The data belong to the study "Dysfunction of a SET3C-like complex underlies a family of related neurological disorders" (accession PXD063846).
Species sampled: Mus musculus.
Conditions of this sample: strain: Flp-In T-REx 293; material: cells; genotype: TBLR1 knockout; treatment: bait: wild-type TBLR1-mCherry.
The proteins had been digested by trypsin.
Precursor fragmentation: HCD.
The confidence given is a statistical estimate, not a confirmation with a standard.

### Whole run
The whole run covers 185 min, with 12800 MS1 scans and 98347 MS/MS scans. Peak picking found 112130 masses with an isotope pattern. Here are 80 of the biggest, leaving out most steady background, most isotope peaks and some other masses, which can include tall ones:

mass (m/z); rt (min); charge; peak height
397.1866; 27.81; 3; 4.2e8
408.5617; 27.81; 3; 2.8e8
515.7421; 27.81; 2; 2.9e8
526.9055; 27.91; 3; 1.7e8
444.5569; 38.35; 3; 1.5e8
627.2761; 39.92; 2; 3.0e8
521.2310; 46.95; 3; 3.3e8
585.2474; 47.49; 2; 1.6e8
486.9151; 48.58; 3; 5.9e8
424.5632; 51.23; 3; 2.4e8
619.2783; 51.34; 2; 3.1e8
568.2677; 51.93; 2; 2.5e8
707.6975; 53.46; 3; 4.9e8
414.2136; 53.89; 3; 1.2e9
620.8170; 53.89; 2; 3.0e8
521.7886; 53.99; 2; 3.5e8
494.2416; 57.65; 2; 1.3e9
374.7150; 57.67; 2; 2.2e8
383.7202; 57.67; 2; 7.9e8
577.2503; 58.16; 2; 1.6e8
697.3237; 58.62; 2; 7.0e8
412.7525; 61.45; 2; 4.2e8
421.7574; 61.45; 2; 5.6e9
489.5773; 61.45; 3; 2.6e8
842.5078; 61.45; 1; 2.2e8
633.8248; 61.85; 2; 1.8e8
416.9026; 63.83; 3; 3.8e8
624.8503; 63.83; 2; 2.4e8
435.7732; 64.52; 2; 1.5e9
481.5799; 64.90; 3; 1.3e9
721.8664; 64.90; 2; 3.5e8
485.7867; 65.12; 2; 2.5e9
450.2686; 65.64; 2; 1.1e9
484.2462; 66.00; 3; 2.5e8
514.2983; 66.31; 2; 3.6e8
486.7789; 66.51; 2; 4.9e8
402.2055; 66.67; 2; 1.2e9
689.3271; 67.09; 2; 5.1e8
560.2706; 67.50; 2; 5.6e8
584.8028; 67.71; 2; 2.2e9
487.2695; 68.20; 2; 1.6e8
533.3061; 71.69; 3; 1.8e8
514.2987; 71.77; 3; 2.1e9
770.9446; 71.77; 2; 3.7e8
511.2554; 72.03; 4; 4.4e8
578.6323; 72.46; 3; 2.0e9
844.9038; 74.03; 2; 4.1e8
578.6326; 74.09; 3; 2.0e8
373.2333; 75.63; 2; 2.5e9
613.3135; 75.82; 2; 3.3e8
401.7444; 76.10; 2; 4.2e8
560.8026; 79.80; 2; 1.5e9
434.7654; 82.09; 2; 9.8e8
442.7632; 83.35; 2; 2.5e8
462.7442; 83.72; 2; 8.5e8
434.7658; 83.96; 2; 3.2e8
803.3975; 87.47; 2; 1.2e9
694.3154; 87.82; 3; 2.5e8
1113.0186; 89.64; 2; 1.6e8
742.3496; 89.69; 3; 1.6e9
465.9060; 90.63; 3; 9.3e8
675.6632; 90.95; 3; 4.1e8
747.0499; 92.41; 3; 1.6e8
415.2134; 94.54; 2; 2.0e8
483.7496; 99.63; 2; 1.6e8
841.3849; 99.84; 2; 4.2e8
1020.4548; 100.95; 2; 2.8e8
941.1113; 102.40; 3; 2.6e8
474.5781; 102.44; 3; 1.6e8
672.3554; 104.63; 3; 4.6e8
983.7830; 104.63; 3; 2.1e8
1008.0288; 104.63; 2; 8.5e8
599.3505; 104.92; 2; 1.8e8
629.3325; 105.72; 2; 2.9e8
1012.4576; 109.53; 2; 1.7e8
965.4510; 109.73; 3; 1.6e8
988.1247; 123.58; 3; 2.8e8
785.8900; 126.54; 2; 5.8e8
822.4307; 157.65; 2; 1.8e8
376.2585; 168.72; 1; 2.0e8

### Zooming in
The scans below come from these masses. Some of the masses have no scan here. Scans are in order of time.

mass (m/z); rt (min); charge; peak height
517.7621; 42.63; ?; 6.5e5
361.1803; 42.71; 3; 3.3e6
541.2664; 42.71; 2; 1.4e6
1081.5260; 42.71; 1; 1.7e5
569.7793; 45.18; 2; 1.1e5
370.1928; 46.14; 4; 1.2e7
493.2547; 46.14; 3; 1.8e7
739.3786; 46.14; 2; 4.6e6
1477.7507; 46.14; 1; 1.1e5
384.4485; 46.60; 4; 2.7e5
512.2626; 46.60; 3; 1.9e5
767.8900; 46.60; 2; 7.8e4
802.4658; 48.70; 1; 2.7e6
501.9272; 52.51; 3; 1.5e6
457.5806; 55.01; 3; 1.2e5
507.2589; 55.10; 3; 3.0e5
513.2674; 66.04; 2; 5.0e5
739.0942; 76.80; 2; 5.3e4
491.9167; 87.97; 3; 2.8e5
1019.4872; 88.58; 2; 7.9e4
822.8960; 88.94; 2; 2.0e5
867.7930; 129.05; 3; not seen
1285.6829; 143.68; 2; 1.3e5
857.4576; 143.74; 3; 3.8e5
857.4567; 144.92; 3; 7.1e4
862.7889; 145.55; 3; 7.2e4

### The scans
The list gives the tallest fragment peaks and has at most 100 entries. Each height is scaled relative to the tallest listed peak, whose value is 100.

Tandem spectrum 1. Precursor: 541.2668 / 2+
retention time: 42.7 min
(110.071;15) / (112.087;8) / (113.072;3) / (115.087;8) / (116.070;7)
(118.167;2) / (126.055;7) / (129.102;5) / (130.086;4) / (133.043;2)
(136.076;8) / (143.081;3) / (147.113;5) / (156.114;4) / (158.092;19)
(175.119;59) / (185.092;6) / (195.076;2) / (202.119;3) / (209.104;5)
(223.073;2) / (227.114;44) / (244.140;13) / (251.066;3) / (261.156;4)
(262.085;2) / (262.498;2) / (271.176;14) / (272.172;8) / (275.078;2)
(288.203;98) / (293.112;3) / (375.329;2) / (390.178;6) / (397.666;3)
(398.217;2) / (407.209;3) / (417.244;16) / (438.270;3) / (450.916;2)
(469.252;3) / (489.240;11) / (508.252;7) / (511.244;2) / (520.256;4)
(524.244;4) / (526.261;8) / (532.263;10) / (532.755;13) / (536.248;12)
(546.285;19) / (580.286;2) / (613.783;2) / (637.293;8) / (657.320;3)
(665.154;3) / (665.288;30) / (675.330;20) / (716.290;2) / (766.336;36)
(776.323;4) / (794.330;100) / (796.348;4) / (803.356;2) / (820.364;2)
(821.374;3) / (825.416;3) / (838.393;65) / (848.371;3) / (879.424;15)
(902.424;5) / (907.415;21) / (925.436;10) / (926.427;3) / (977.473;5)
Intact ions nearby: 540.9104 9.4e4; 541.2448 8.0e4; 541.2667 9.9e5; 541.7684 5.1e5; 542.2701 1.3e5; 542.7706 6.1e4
Candidate: SRYEEELR
Estimated probability: 0.99
Annotated peaks: y1+ at 175.12, y2+ at 288.20, y3+ at 417.24, y4+ at 546.29, y5+ at 675.33, y6+ at 838.39, b2+ at 244.14, b4+ at 536.25, b5+ at 665.29, b6+ at 794.33, b6++ at 397.67, b7+ at 907.42, y1-NH3+ at 158.09, y2-NH3+ at 271.18, y5-H2O+ at 657.32, y6-NH3+ at 821.37, y7-NH3+ at 977.47, y7-NH3++ at 489.24, b2-NH3+ at 227.11, b3-NH3+ at 390.18, b6-H2O+ at 776.32, a4+ at 508.25, a5+ at 637.29, a6+ at 766.34, a7+ at 879.42, precursor-H2O++ at 532.26, precursor-NH3++ at 532.76, YE internal at 293.11, R-NH3 immonium at 112.09, Y immonium at 136.08

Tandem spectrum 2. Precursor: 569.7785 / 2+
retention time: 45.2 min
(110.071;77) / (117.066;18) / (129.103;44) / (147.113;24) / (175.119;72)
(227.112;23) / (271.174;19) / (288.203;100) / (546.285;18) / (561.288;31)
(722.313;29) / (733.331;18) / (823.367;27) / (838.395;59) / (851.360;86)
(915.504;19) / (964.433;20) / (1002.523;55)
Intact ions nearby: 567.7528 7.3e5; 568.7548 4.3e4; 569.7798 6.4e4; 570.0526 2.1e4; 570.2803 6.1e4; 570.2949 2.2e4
Compared with scan 1, this peptide measures about 57.02 Da heavier. The peaks in common include that scan's y1+, y2+, y4+ and y6+. Shifted by that mass: that scan's b5+ to 722.31, b6+ to 851.36, b7+ to 964.43.
Candidate: (+57.02)-SRYEEELR
Estimated probability: 0.70
Annotated peaks: y1+ at 175.12, y2+ at 288.20, y4+ at 546.29, y6+ at 838.40, b5+ at 722.31, b6+ at 851.36, b7+ at 964.43, y2-NH3+ at 271.17, a1+ at 117.07

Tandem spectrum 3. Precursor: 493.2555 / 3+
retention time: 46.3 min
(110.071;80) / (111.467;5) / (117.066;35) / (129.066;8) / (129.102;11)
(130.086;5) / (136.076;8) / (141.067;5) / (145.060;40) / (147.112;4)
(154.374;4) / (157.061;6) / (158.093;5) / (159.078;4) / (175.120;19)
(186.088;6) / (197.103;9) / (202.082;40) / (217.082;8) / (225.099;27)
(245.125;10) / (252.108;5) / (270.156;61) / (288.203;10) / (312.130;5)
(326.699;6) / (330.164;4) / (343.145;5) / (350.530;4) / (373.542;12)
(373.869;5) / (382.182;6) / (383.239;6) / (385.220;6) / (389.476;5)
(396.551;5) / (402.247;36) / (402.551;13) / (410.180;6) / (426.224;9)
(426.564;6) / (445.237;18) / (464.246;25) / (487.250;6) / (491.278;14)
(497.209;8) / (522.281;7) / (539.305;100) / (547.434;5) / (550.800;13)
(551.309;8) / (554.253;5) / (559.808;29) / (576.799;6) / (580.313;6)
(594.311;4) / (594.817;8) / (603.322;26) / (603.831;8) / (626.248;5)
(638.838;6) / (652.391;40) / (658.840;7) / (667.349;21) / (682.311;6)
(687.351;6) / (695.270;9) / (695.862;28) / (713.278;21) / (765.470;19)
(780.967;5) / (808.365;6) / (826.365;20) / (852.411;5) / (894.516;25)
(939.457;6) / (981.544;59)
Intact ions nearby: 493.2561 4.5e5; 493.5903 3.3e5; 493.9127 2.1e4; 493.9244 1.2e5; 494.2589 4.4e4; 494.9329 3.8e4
Candidate: SGGASHSELIHNLR
Estimated probability: 0.99
Annotated peaks: y1+ at 175.12, y2+ at 288.20, y3+ at 402.25, y4+ at 539.31, y4++ at 270.16, y5+ at 652.39, y5++ at 326.70, y6+ at 765.47, y6++ at 383.24, y7+ at 894.52, y8+ at 981.54, y8++ at 491.28, y9++ at 559.81, y10++ at 603.32, y11++ at 638.84, y12++ at 667.35, y12+++ at 445.24, y13++ at 695.86, y13+++ at 464.25, b2+ at 145.06, b3+ at 202.08, b6+ at 497.21, b8+ at 713.28, b9+ at 826.37, b10+ at 939.46, y1-NH3+ at 158.09, y3-NH3+ at 385.22, y4-NH3+ at 522.28, y9-H2O++ at 550.80, y10-H2O++ at 594.31, y10-NH3++ at 594.82, y12-NH3++ at 658.84, y13-NH3++ at 687.35, b8-H2O+ at 695.27, b9-H2O+ at 808.37, a2+ at 117.07, precursor-H2O+++ at 487.25, GA internal at 129.07, AS-H2O internal at 141.07, AS internal at 159.08, GGA internal at 186.09, SH-CO internal at 197.10, SE internal at 217.08, SH internal at 225.10, HN internal at 252.11, SHS internal at 312.13, SEL internal at 330.16, H immonium at 110.07

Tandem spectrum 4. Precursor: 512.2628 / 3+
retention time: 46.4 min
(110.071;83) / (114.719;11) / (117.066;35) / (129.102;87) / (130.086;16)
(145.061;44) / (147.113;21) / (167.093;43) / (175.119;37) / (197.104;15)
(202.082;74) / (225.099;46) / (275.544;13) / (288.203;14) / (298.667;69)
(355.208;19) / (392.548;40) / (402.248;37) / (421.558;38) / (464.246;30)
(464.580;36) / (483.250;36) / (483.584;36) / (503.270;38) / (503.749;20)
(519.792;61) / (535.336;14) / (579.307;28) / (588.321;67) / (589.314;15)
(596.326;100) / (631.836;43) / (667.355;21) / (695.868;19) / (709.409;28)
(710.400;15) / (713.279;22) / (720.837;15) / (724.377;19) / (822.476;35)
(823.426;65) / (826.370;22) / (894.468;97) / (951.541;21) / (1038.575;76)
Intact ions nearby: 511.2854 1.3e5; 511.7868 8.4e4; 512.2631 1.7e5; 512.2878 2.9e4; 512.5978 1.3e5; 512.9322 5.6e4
Relative to scan 3, this peptide measures about 57.02 Da heavier. Shared peaks include that scan's b2+, b3+, b8+, b9+, y1+, y2+ and y3+. Moved by the same mass, divided by the ion's charge: that scan's y4+ to 596.33, y4++ to 298.67, y5+ to 709.41, y5++ to 355.21, y7+ to 951.54.
Candidate: SGGASHSELIH(+57.02)NLR
Estimated probability: 0.90
Annotated peaks: y1+ at 175.12, y2+ at 288.20, y3+ at 402.25, y4+ at 596.33, y4++ at 298.67, y5+ at 709.41, y5++ at 355.21, y7+ at 951.54, y8+ at 1038.58, y8++ at 519.79, y9++ at 588.32, y10++ at 631.84, y11++ at 667.36, y12++ at 695.87, y12+++ at 464.25, y13++ at 724.38, y13+++ at 483.25, b2+ at 145.06, b3+ at 202.08, b8+ at 713.28, b9+ at 826.37, y4-NH3+ at 579.31, a2+ at 117.07, SH-CO internal at 197.10, SH internal at 225.10, H immonium at 110.07, y12+++ M+1 at 464.58, y13+++ M+1 at 483.58

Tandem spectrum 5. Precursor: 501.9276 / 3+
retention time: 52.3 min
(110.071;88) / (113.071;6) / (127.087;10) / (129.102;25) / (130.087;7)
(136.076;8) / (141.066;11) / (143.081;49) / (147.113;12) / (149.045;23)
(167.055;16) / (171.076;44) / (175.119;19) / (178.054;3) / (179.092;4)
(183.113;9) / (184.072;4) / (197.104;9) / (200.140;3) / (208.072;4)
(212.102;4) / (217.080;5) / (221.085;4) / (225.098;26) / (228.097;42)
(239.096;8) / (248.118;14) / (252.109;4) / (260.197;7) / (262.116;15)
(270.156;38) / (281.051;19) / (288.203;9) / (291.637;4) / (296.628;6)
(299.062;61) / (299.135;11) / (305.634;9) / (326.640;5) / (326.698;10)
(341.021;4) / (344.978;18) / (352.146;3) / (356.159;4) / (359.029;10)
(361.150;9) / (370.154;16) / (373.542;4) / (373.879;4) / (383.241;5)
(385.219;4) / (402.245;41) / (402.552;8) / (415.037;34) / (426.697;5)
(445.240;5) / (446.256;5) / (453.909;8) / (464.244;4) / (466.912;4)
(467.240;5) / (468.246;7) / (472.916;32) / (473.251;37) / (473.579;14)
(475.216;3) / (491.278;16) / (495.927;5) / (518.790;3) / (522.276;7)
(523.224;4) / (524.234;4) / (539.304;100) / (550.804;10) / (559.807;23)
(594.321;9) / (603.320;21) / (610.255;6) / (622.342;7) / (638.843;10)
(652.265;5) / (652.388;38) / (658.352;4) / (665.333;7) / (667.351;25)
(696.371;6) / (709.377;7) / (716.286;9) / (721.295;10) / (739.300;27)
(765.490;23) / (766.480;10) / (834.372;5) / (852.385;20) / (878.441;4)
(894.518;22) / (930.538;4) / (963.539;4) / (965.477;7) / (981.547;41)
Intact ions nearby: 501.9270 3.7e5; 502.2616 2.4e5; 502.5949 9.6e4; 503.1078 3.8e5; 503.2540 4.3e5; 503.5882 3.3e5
Against scan 3, the neutral mass is about 26.02 Da heavier. Recurring here: that scan's y8+, y8++, y9++, y10++, y11++, y12++, y12+++ and y13+++. Shifted by that mass: that scan's b2+ to 171.08, b3+ to 228.10, b6+ to 523.22, b8+ to 739.30, b9+ to 852.39.
Candidate: (+26.02)-SGGASHSELIHNLR
Estimated probability: 0.80
Annotated peaks: y1+ at 175.12, y2+ at 288.20, y3+ at 402.25, y4+ at 539.30, y4++ at 270.16, y5+ at 652.39, y5++ at 326.70, y6++ at 383.24, y7+ at 894.52, y8+ at 981.55, y8++ at 491.28, y9++ at 559.81, y10++ at 603.32, y11++ at 638.84, y12++ at 667.35, y12+++ at 445.24, y13+++ at 464.24, b2+ at 171.08, b3+ at 228.10, b4+ at 299.14, b6+ at 523.22, b6++ at 262.12, b7+ at 610.26, b7++ at 305.63, b8+ at 739.30, b8++ at 370.15, b9+ at 852.39, b9++ at 426.70, b10+ at 965.48, b13++ at 665.33, y3-NH3+ at 385.22, y4-NH3+ at 522.28, y8-H2O+ at 963.54, y9-H2O++ at 550.80, y10-H2O++ at 594.32, y12-H2O++ at 658.35, b7-H2O++ at 296.63, b8-H2O+ at 721.30, b8-H2O++ at 361.15, b9-H2O+ at 834.37, a2+ at 143.08, precursor-H2O+++ at 495.93, SH-CO internal at 197.10, SE internal at 217.08, SH internal at 225.10, HN internal at 252.11, H immonium at 110.07

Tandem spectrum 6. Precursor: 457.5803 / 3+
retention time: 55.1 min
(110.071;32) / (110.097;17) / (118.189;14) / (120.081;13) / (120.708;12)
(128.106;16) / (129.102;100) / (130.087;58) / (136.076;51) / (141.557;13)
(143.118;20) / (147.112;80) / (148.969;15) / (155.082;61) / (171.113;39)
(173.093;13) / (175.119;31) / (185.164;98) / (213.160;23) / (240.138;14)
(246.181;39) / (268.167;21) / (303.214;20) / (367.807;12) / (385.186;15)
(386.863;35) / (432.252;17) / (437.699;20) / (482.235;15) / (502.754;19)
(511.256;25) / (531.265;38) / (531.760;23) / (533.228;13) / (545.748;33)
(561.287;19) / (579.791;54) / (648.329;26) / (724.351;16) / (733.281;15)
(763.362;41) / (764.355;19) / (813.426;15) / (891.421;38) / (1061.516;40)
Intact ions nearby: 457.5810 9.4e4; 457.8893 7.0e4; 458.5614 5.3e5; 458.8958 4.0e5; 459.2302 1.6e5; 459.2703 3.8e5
Candidate: LVPGLQDSEEKR
Estimated probability: 0.99
Annotated peaks: y1+ at 175.12, y2+ at 303.21, y3+ at 432.25, y5+ at 648.33, y6+ at 763.36, y7+ at 891.42, y8++ at 502.75, y9+ at 1061.52, y9++ at 531.27, y10++ at 579.79, y10+++ at 386.86, b2+ at 213.16, y7-NH3++ at 437.70, a2+ at 185.16, PGL internal at 268.17

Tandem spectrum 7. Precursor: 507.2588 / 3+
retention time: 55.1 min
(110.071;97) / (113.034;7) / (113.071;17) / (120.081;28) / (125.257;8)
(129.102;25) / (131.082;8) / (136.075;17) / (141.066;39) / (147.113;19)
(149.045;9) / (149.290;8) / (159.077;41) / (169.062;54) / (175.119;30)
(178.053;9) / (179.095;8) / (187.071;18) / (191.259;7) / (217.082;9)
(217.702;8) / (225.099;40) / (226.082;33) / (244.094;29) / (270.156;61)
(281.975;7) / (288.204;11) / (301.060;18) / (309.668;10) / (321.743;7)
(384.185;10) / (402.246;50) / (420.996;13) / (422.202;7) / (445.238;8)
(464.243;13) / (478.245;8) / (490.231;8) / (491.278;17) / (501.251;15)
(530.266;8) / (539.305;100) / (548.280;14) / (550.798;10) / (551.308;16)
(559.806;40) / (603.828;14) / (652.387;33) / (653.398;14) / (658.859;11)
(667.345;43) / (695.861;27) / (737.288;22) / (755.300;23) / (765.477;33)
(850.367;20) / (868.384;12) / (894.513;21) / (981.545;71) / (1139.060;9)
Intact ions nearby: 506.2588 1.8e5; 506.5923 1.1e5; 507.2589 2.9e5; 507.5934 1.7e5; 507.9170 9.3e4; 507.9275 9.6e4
Relative to scan 4, the neutral mass is about 15.01 Da lighter. The peaks in common include that scan's y1+, y2+ and y3+. Shifted by that mass: that scan's b3+ to 187.07 (b2+ here).
Candidate: (+42.01)-SGGASHSELIHNLR
Estimated probability: 0.85
Annotated peaks: y1+ at 175.12, y2+ at 288.20, y3+ at 402.25, y4+ at 539.31, y4++ at 270.16, y5+ at 652.39, y6+ at 765.48, y7+ at 894.51, y8+ at 981.55, y8++ at 491.28, y9++ at 559.81, y12++ at 667.35, y12+++ at 445.24, y13++ at 695.86, y13+++ at 464.24, b2+ at 187.07, b3+ at 244.09, b8+ at 755.30, b9+ at 868.38, y9-H2O++ at 550.80, b2-H2O+ at 169.06, b3-H2O+ at 226.08, b8-H2O+ at 737.29, b9-H2O+ at 850.37, a2+ at 159.08, precursor-H2O+++ at 501.25, SE internal at 217.08, SH internal at 225.10, H immonium at 110.07

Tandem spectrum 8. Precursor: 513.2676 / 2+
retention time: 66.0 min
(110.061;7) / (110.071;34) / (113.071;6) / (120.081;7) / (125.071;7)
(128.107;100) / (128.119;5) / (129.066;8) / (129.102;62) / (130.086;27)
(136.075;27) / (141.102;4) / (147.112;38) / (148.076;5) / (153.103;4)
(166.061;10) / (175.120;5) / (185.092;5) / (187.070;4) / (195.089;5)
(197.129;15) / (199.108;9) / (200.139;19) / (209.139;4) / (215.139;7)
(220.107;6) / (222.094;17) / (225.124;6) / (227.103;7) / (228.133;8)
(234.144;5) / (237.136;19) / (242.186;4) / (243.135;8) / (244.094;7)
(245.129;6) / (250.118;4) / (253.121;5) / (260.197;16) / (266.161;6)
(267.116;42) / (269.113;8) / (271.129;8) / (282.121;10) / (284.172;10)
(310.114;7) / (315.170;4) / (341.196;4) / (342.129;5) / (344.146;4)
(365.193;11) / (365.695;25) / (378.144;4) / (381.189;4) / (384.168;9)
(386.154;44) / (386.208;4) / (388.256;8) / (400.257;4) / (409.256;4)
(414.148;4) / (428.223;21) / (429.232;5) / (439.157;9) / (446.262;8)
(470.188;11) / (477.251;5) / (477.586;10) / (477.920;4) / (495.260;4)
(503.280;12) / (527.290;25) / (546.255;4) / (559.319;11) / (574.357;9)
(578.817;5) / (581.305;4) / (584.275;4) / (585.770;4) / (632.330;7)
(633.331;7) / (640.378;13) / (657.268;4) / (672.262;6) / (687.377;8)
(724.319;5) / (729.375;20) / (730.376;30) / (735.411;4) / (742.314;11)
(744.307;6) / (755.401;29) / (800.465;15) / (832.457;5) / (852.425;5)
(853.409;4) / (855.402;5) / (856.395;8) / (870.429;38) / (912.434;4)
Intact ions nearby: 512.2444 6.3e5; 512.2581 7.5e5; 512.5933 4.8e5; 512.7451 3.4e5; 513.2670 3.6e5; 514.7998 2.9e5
Candidate: (+42.01)-IDDIVSGHK
Estimated probability: 0.90
Annotated peaks: y1+ at 147.11, y2+ at 284.17, y3+ at 341.20, y4+ at 428.22, y5+ at 527.29, y6+ at 640.38, y7+ at 755.40, y8+ at 870.43, b2+ at 271.13, b3+ at 386.15, y1-H2O+ at 129.10, y1-NH3+ at 130.09, y2-H2O+ at 266.16, y8-H2O+ at 852.43, y8-NH3+ at 853.41, b2-H2O+ at 253.12, a1+ at 128.11, a2+ at 243.14, SGH internal at 282.12, DDI internal at 344.15, VSGH internal at 381.19, H immonium at 110.07

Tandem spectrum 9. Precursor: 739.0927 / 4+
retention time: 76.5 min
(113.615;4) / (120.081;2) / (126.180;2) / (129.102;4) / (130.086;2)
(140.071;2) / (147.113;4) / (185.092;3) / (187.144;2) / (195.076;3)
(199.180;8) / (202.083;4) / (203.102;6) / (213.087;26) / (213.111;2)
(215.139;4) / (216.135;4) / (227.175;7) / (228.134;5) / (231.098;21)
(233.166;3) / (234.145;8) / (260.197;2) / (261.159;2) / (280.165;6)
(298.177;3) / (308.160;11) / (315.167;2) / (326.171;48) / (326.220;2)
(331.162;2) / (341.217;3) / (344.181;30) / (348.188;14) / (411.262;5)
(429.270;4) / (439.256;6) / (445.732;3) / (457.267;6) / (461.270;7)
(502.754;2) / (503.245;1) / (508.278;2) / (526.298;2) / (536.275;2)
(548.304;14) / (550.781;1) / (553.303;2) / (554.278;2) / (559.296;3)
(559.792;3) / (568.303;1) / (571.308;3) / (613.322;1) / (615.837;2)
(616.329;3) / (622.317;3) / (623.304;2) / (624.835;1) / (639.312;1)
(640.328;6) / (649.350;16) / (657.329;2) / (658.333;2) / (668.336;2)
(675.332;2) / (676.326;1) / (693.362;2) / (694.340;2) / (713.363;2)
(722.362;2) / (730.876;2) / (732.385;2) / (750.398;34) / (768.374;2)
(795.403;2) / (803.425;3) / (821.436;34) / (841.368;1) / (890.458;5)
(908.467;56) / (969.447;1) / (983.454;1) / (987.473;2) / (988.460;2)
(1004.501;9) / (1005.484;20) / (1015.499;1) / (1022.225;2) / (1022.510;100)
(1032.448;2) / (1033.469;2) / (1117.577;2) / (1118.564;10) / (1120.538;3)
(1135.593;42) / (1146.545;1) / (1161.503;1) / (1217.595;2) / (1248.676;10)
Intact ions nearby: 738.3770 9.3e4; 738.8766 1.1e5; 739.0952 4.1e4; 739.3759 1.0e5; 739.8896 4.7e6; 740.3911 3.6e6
Candidate: none found

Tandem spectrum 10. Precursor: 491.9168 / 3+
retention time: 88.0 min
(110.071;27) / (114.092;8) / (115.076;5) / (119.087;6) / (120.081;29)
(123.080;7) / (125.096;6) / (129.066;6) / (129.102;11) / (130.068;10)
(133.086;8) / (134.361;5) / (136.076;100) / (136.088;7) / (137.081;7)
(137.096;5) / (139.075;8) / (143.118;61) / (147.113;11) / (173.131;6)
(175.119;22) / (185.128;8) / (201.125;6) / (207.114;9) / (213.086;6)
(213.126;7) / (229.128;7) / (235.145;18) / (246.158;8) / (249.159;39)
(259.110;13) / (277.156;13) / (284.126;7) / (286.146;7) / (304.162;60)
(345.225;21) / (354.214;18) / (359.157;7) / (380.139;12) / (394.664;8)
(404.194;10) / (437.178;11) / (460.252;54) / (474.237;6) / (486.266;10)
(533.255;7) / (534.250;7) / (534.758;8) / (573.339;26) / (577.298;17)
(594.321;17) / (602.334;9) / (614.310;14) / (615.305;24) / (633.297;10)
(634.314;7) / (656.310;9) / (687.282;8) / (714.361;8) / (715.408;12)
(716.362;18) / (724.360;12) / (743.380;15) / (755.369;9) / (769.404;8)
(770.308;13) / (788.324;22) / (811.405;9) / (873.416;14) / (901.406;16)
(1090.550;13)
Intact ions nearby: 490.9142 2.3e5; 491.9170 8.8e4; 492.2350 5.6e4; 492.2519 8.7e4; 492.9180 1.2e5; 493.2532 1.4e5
Candidate: (+26.02)-EMDRETLIDVAR
Estimated probability: 0.80
Annotated peaks: y1+ at 175.12, y2+ at 246.16, y3+ at 345.23, y4+ at 460.25, y5+ at 573.34, y10++ at 594.32, b5+ at 687.28, b6+ at 788.32, b6++ at 394.66, b7+ at 901.41, y2-NH3+ at 229.13, b6-H2O+ at 770.31, a2+ at 259.11, a7+ at 873.42

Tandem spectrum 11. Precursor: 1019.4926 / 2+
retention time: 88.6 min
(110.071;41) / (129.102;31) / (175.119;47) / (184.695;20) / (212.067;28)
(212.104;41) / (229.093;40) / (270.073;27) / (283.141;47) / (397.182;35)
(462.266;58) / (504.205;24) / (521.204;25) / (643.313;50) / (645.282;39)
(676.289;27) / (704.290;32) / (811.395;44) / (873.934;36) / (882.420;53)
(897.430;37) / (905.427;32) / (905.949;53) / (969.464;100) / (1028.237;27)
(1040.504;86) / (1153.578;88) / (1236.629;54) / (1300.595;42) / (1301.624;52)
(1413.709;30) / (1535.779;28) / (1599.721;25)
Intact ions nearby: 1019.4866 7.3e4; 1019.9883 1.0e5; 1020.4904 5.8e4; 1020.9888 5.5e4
Candidate: NNPNANLM(+15.99)LASASFDSTVR
Estimated probability: 0.90
Annotated peaks: y1+ at 175.12, y4+ at 462.27, y7+ at 811.40, y8+ at 882.42, y9+ at 969.46, y10+ at 1040.50, y11+ at 1153.58, y13+ at 1413.71, b2+ at 229.09, y12-CH4SO+ at 1236.63, b2-NH3+ at 212.07, NP internal at 212.10, PNA internal at 283.14, NPNA internal at 397.18

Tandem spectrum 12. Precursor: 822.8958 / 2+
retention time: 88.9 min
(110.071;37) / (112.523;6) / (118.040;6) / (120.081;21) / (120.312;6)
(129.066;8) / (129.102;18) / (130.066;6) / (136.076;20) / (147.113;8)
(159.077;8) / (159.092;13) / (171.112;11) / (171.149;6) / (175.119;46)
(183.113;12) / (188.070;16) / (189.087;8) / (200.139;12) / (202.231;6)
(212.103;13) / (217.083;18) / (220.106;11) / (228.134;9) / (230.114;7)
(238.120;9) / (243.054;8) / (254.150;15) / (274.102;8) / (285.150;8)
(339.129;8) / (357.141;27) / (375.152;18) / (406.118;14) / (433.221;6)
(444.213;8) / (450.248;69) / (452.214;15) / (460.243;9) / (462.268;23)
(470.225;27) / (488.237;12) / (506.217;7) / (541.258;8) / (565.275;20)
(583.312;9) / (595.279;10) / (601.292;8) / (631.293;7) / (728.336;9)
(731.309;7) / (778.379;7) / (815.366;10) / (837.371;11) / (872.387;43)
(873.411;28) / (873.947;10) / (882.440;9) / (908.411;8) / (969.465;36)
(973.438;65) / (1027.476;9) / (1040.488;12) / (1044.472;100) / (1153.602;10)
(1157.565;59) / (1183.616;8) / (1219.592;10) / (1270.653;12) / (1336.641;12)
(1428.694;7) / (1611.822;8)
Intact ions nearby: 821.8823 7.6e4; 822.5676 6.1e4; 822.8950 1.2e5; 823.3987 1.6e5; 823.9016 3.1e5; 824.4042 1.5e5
Candidate: SEGTLLATGSYDGFAR
Estimated probability: 0.99
Annotated peaks: y1+ at 175.12, y4+ at 450.25, y5+ at 565.28, y6+ at 728.34, y7+ at 815.37, y8+ at 872.39, y9+ at 973.44, y10+ at 1044.47, y11+ at 1157.57, y12+ at 1270.65, y14+ at 1428.69, b2+ at 217.08, b3+ at 274.10, b4+ at 375.15, b5+ at 488.24, y4-NH3+ at 433.22, b4-H2O+ at 357.14, b5-H2O+ at 470.23, b6-H2O+ at 583.31, a2+ at 189.09, a5+ at 460.24, GT internal at 159.08, ATG-H2O internal at 212.10, ATG internal at 230.11, F immonium at 120.08, Y immonium at 136.08

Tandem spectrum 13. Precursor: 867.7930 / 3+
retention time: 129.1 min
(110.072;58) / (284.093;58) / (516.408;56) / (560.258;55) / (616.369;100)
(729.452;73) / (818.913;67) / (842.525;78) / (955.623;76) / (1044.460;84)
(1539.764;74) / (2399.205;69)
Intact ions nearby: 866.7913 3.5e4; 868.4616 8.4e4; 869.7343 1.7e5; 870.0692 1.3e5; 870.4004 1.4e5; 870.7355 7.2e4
Candidate: VATAQDDITGDGTTSNVLIIGE(+57.02)LLK
Estimated probability: 0.30
Close rivals: VATAQDDITGDGTTSNVLIIGELLK(+57.02) (0.10)
Annotated peaks under the best match: y5+ at 616.37, y6+ at 729.45, y7+ at 842.53, y8+ at 955.62

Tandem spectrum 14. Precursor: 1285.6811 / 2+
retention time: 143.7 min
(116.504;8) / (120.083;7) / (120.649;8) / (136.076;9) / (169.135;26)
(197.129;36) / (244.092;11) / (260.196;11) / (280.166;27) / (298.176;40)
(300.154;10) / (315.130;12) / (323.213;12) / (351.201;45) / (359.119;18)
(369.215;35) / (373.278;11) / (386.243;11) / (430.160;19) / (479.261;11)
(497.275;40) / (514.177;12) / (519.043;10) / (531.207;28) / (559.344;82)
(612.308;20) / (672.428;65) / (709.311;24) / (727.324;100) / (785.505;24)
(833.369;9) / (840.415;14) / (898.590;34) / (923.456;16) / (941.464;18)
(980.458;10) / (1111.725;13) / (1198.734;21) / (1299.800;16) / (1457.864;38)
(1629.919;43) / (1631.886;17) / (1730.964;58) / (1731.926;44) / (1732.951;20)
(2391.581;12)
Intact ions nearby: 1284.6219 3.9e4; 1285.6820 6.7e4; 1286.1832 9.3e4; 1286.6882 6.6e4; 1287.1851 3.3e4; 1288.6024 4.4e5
Candidate: (+26.02)-VATAQDDITGDGTTSNVLIIGELLK
Estimated probability: 0.90
Annotated peaks: y2+ at 260.20, y3+ at 373.28, y5+ at 559.34, y6+ at 672.43, y7+ at 785.51, y8+ at 898.59, y10+ at 1111.73, y11+ at 1198.73, y12+ at 1299.80, y14+ at 1457.86, y16+ at 1629.92, y17+ at 1730.96, b2+ at 197.13, b3+ at 298.18, b4+ at 369.22, b5+ at 497.28, b6+ at 612.31, b7+ at 727.32, b8+ at 840.42, b9+ at 941.46, b3-H2O+ at 280.17, b4-H2O+ at 351.20, b5-H2O+ at 479.26, b7-H2O+ at 709.31, b9-H2O+ at 923.46, b10-H2O+ at 980.46, a2+ at 169.14, QD internal at 244.09, IGE internal at 300.15, AQD internal at 315.13, QDD internal at 359.12, AQDD internal at 430.16

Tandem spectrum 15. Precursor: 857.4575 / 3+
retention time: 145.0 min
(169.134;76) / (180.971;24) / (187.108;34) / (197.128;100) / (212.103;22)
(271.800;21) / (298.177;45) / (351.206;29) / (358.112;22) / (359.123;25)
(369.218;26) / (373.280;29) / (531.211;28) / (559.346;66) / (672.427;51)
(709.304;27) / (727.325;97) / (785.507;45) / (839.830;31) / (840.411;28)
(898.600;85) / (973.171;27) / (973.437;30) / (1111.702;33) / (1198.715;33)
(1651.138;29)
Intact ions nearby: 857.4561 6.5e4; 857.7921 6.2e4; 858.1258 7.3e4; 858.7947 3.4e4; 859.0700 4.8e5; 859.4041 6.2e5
Candidate: (+26.02)-VATAQDDITGDGTTSNVLIIGELLK
Estimated probability: 0.40
Annotated peaks: y3+ at 373.28, y5+ at 559.35, y6+ at 672.43, y7+ at 785.51, y8+ at 898.60, y10+ at 1111.70, b2+ at 197.13, b3+ at 298.18, b4+ at 369.22, b7+ at 727.33, b8+ at 840.41, b4-H2O+ at 351.21, b7-H2O+ at 709.30, a2+ at 169.13, QDD internal at 359.12

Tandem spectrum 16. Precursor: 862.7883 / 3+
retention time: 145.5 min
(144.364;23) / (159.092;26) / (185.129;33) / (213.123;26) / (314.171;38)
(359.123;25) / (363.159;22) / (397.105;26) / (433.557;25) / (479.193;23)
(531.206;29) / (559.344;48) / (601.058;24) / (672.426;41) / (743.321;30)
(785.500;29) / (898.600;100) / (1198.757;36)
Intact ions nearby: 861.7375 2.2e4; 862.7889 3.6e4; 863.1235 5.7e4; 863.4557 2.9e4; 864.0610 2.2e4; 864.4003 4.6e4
Candidate: (+42.01)-VATAQDDITGDGTTSNVLIIGELLK
Estimated probability: 0.40
Annotated peaks: y5+ at 559.34, y6+ at 672.43, y7+ at 785.50, y8+ at 898.60, y11+ at 1198.76, b2+ at 213.12, b3+ at 314.17, b7+ at 743.32, a2+ at 185.13

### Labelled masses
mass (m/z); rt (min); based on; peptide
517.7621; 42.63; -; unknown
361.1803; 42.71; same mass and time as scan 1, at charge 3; SRYEEELR
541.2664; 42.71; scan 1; SRYEEELR
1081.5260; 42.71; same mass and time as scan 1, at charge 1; SRYEEELR
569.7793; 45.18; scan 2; (+57.02)-SRYEEELR (uncertain)
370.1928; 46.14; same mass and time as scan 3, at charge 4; SGGASHSELIHNLR
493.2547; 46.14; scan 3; SGGASHSELIHNLR
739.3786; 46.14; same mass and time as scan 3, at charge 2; SGGASHSELIHNLR
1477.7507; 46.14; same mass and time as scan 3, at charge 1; SGGASHSELIHNLR
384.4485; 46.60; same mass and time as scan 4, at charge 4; SGGASHSELIH(+57.02)NLR
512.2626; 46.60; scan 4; SGGASHSELIH(+57.02)NLR
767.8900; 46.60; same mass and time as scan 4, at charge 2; SGGASHSELIH(+57.02)NLR
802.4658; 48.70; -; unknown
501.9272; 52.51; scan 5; (+26.02)-SGGASHSELIHNLR (uncertain)
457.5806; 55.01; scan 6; LVPGLQDSEEKR
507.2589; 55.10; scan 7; (+42.01)-SGGASHSELIHNLR
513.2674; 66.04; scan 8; (+42.01)-IDDIVSGHK
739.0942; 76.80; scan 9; unknown
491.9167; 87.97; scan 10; (+26.02)-EMDRETLIDVAR (uncertain)
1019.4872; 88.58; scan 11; NNPNANLM(+15.99)LASASFDSTVR
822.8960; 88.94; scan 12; SEGTLLATGSYDGFAR
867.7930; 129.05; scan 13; VATAQDDITGDGTTSNVLIIGE(+57.02)LLK (only a guess)
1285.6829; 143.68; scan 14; (+26.02)-VATAQDDITGDGTTSNVLIIGELLK
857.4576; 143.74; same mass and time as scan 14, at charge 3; (+26.02)-VATAQDDITGDGTTSNVLIIGELLK
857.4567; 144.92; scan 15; (+26.02)-VATAQDDITGDGTTSNVLIIGELLK (only a guess)
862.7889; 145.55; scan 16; (+42.01)-VATAQDDITGDGTTSNVLIIGELLK (only a guess)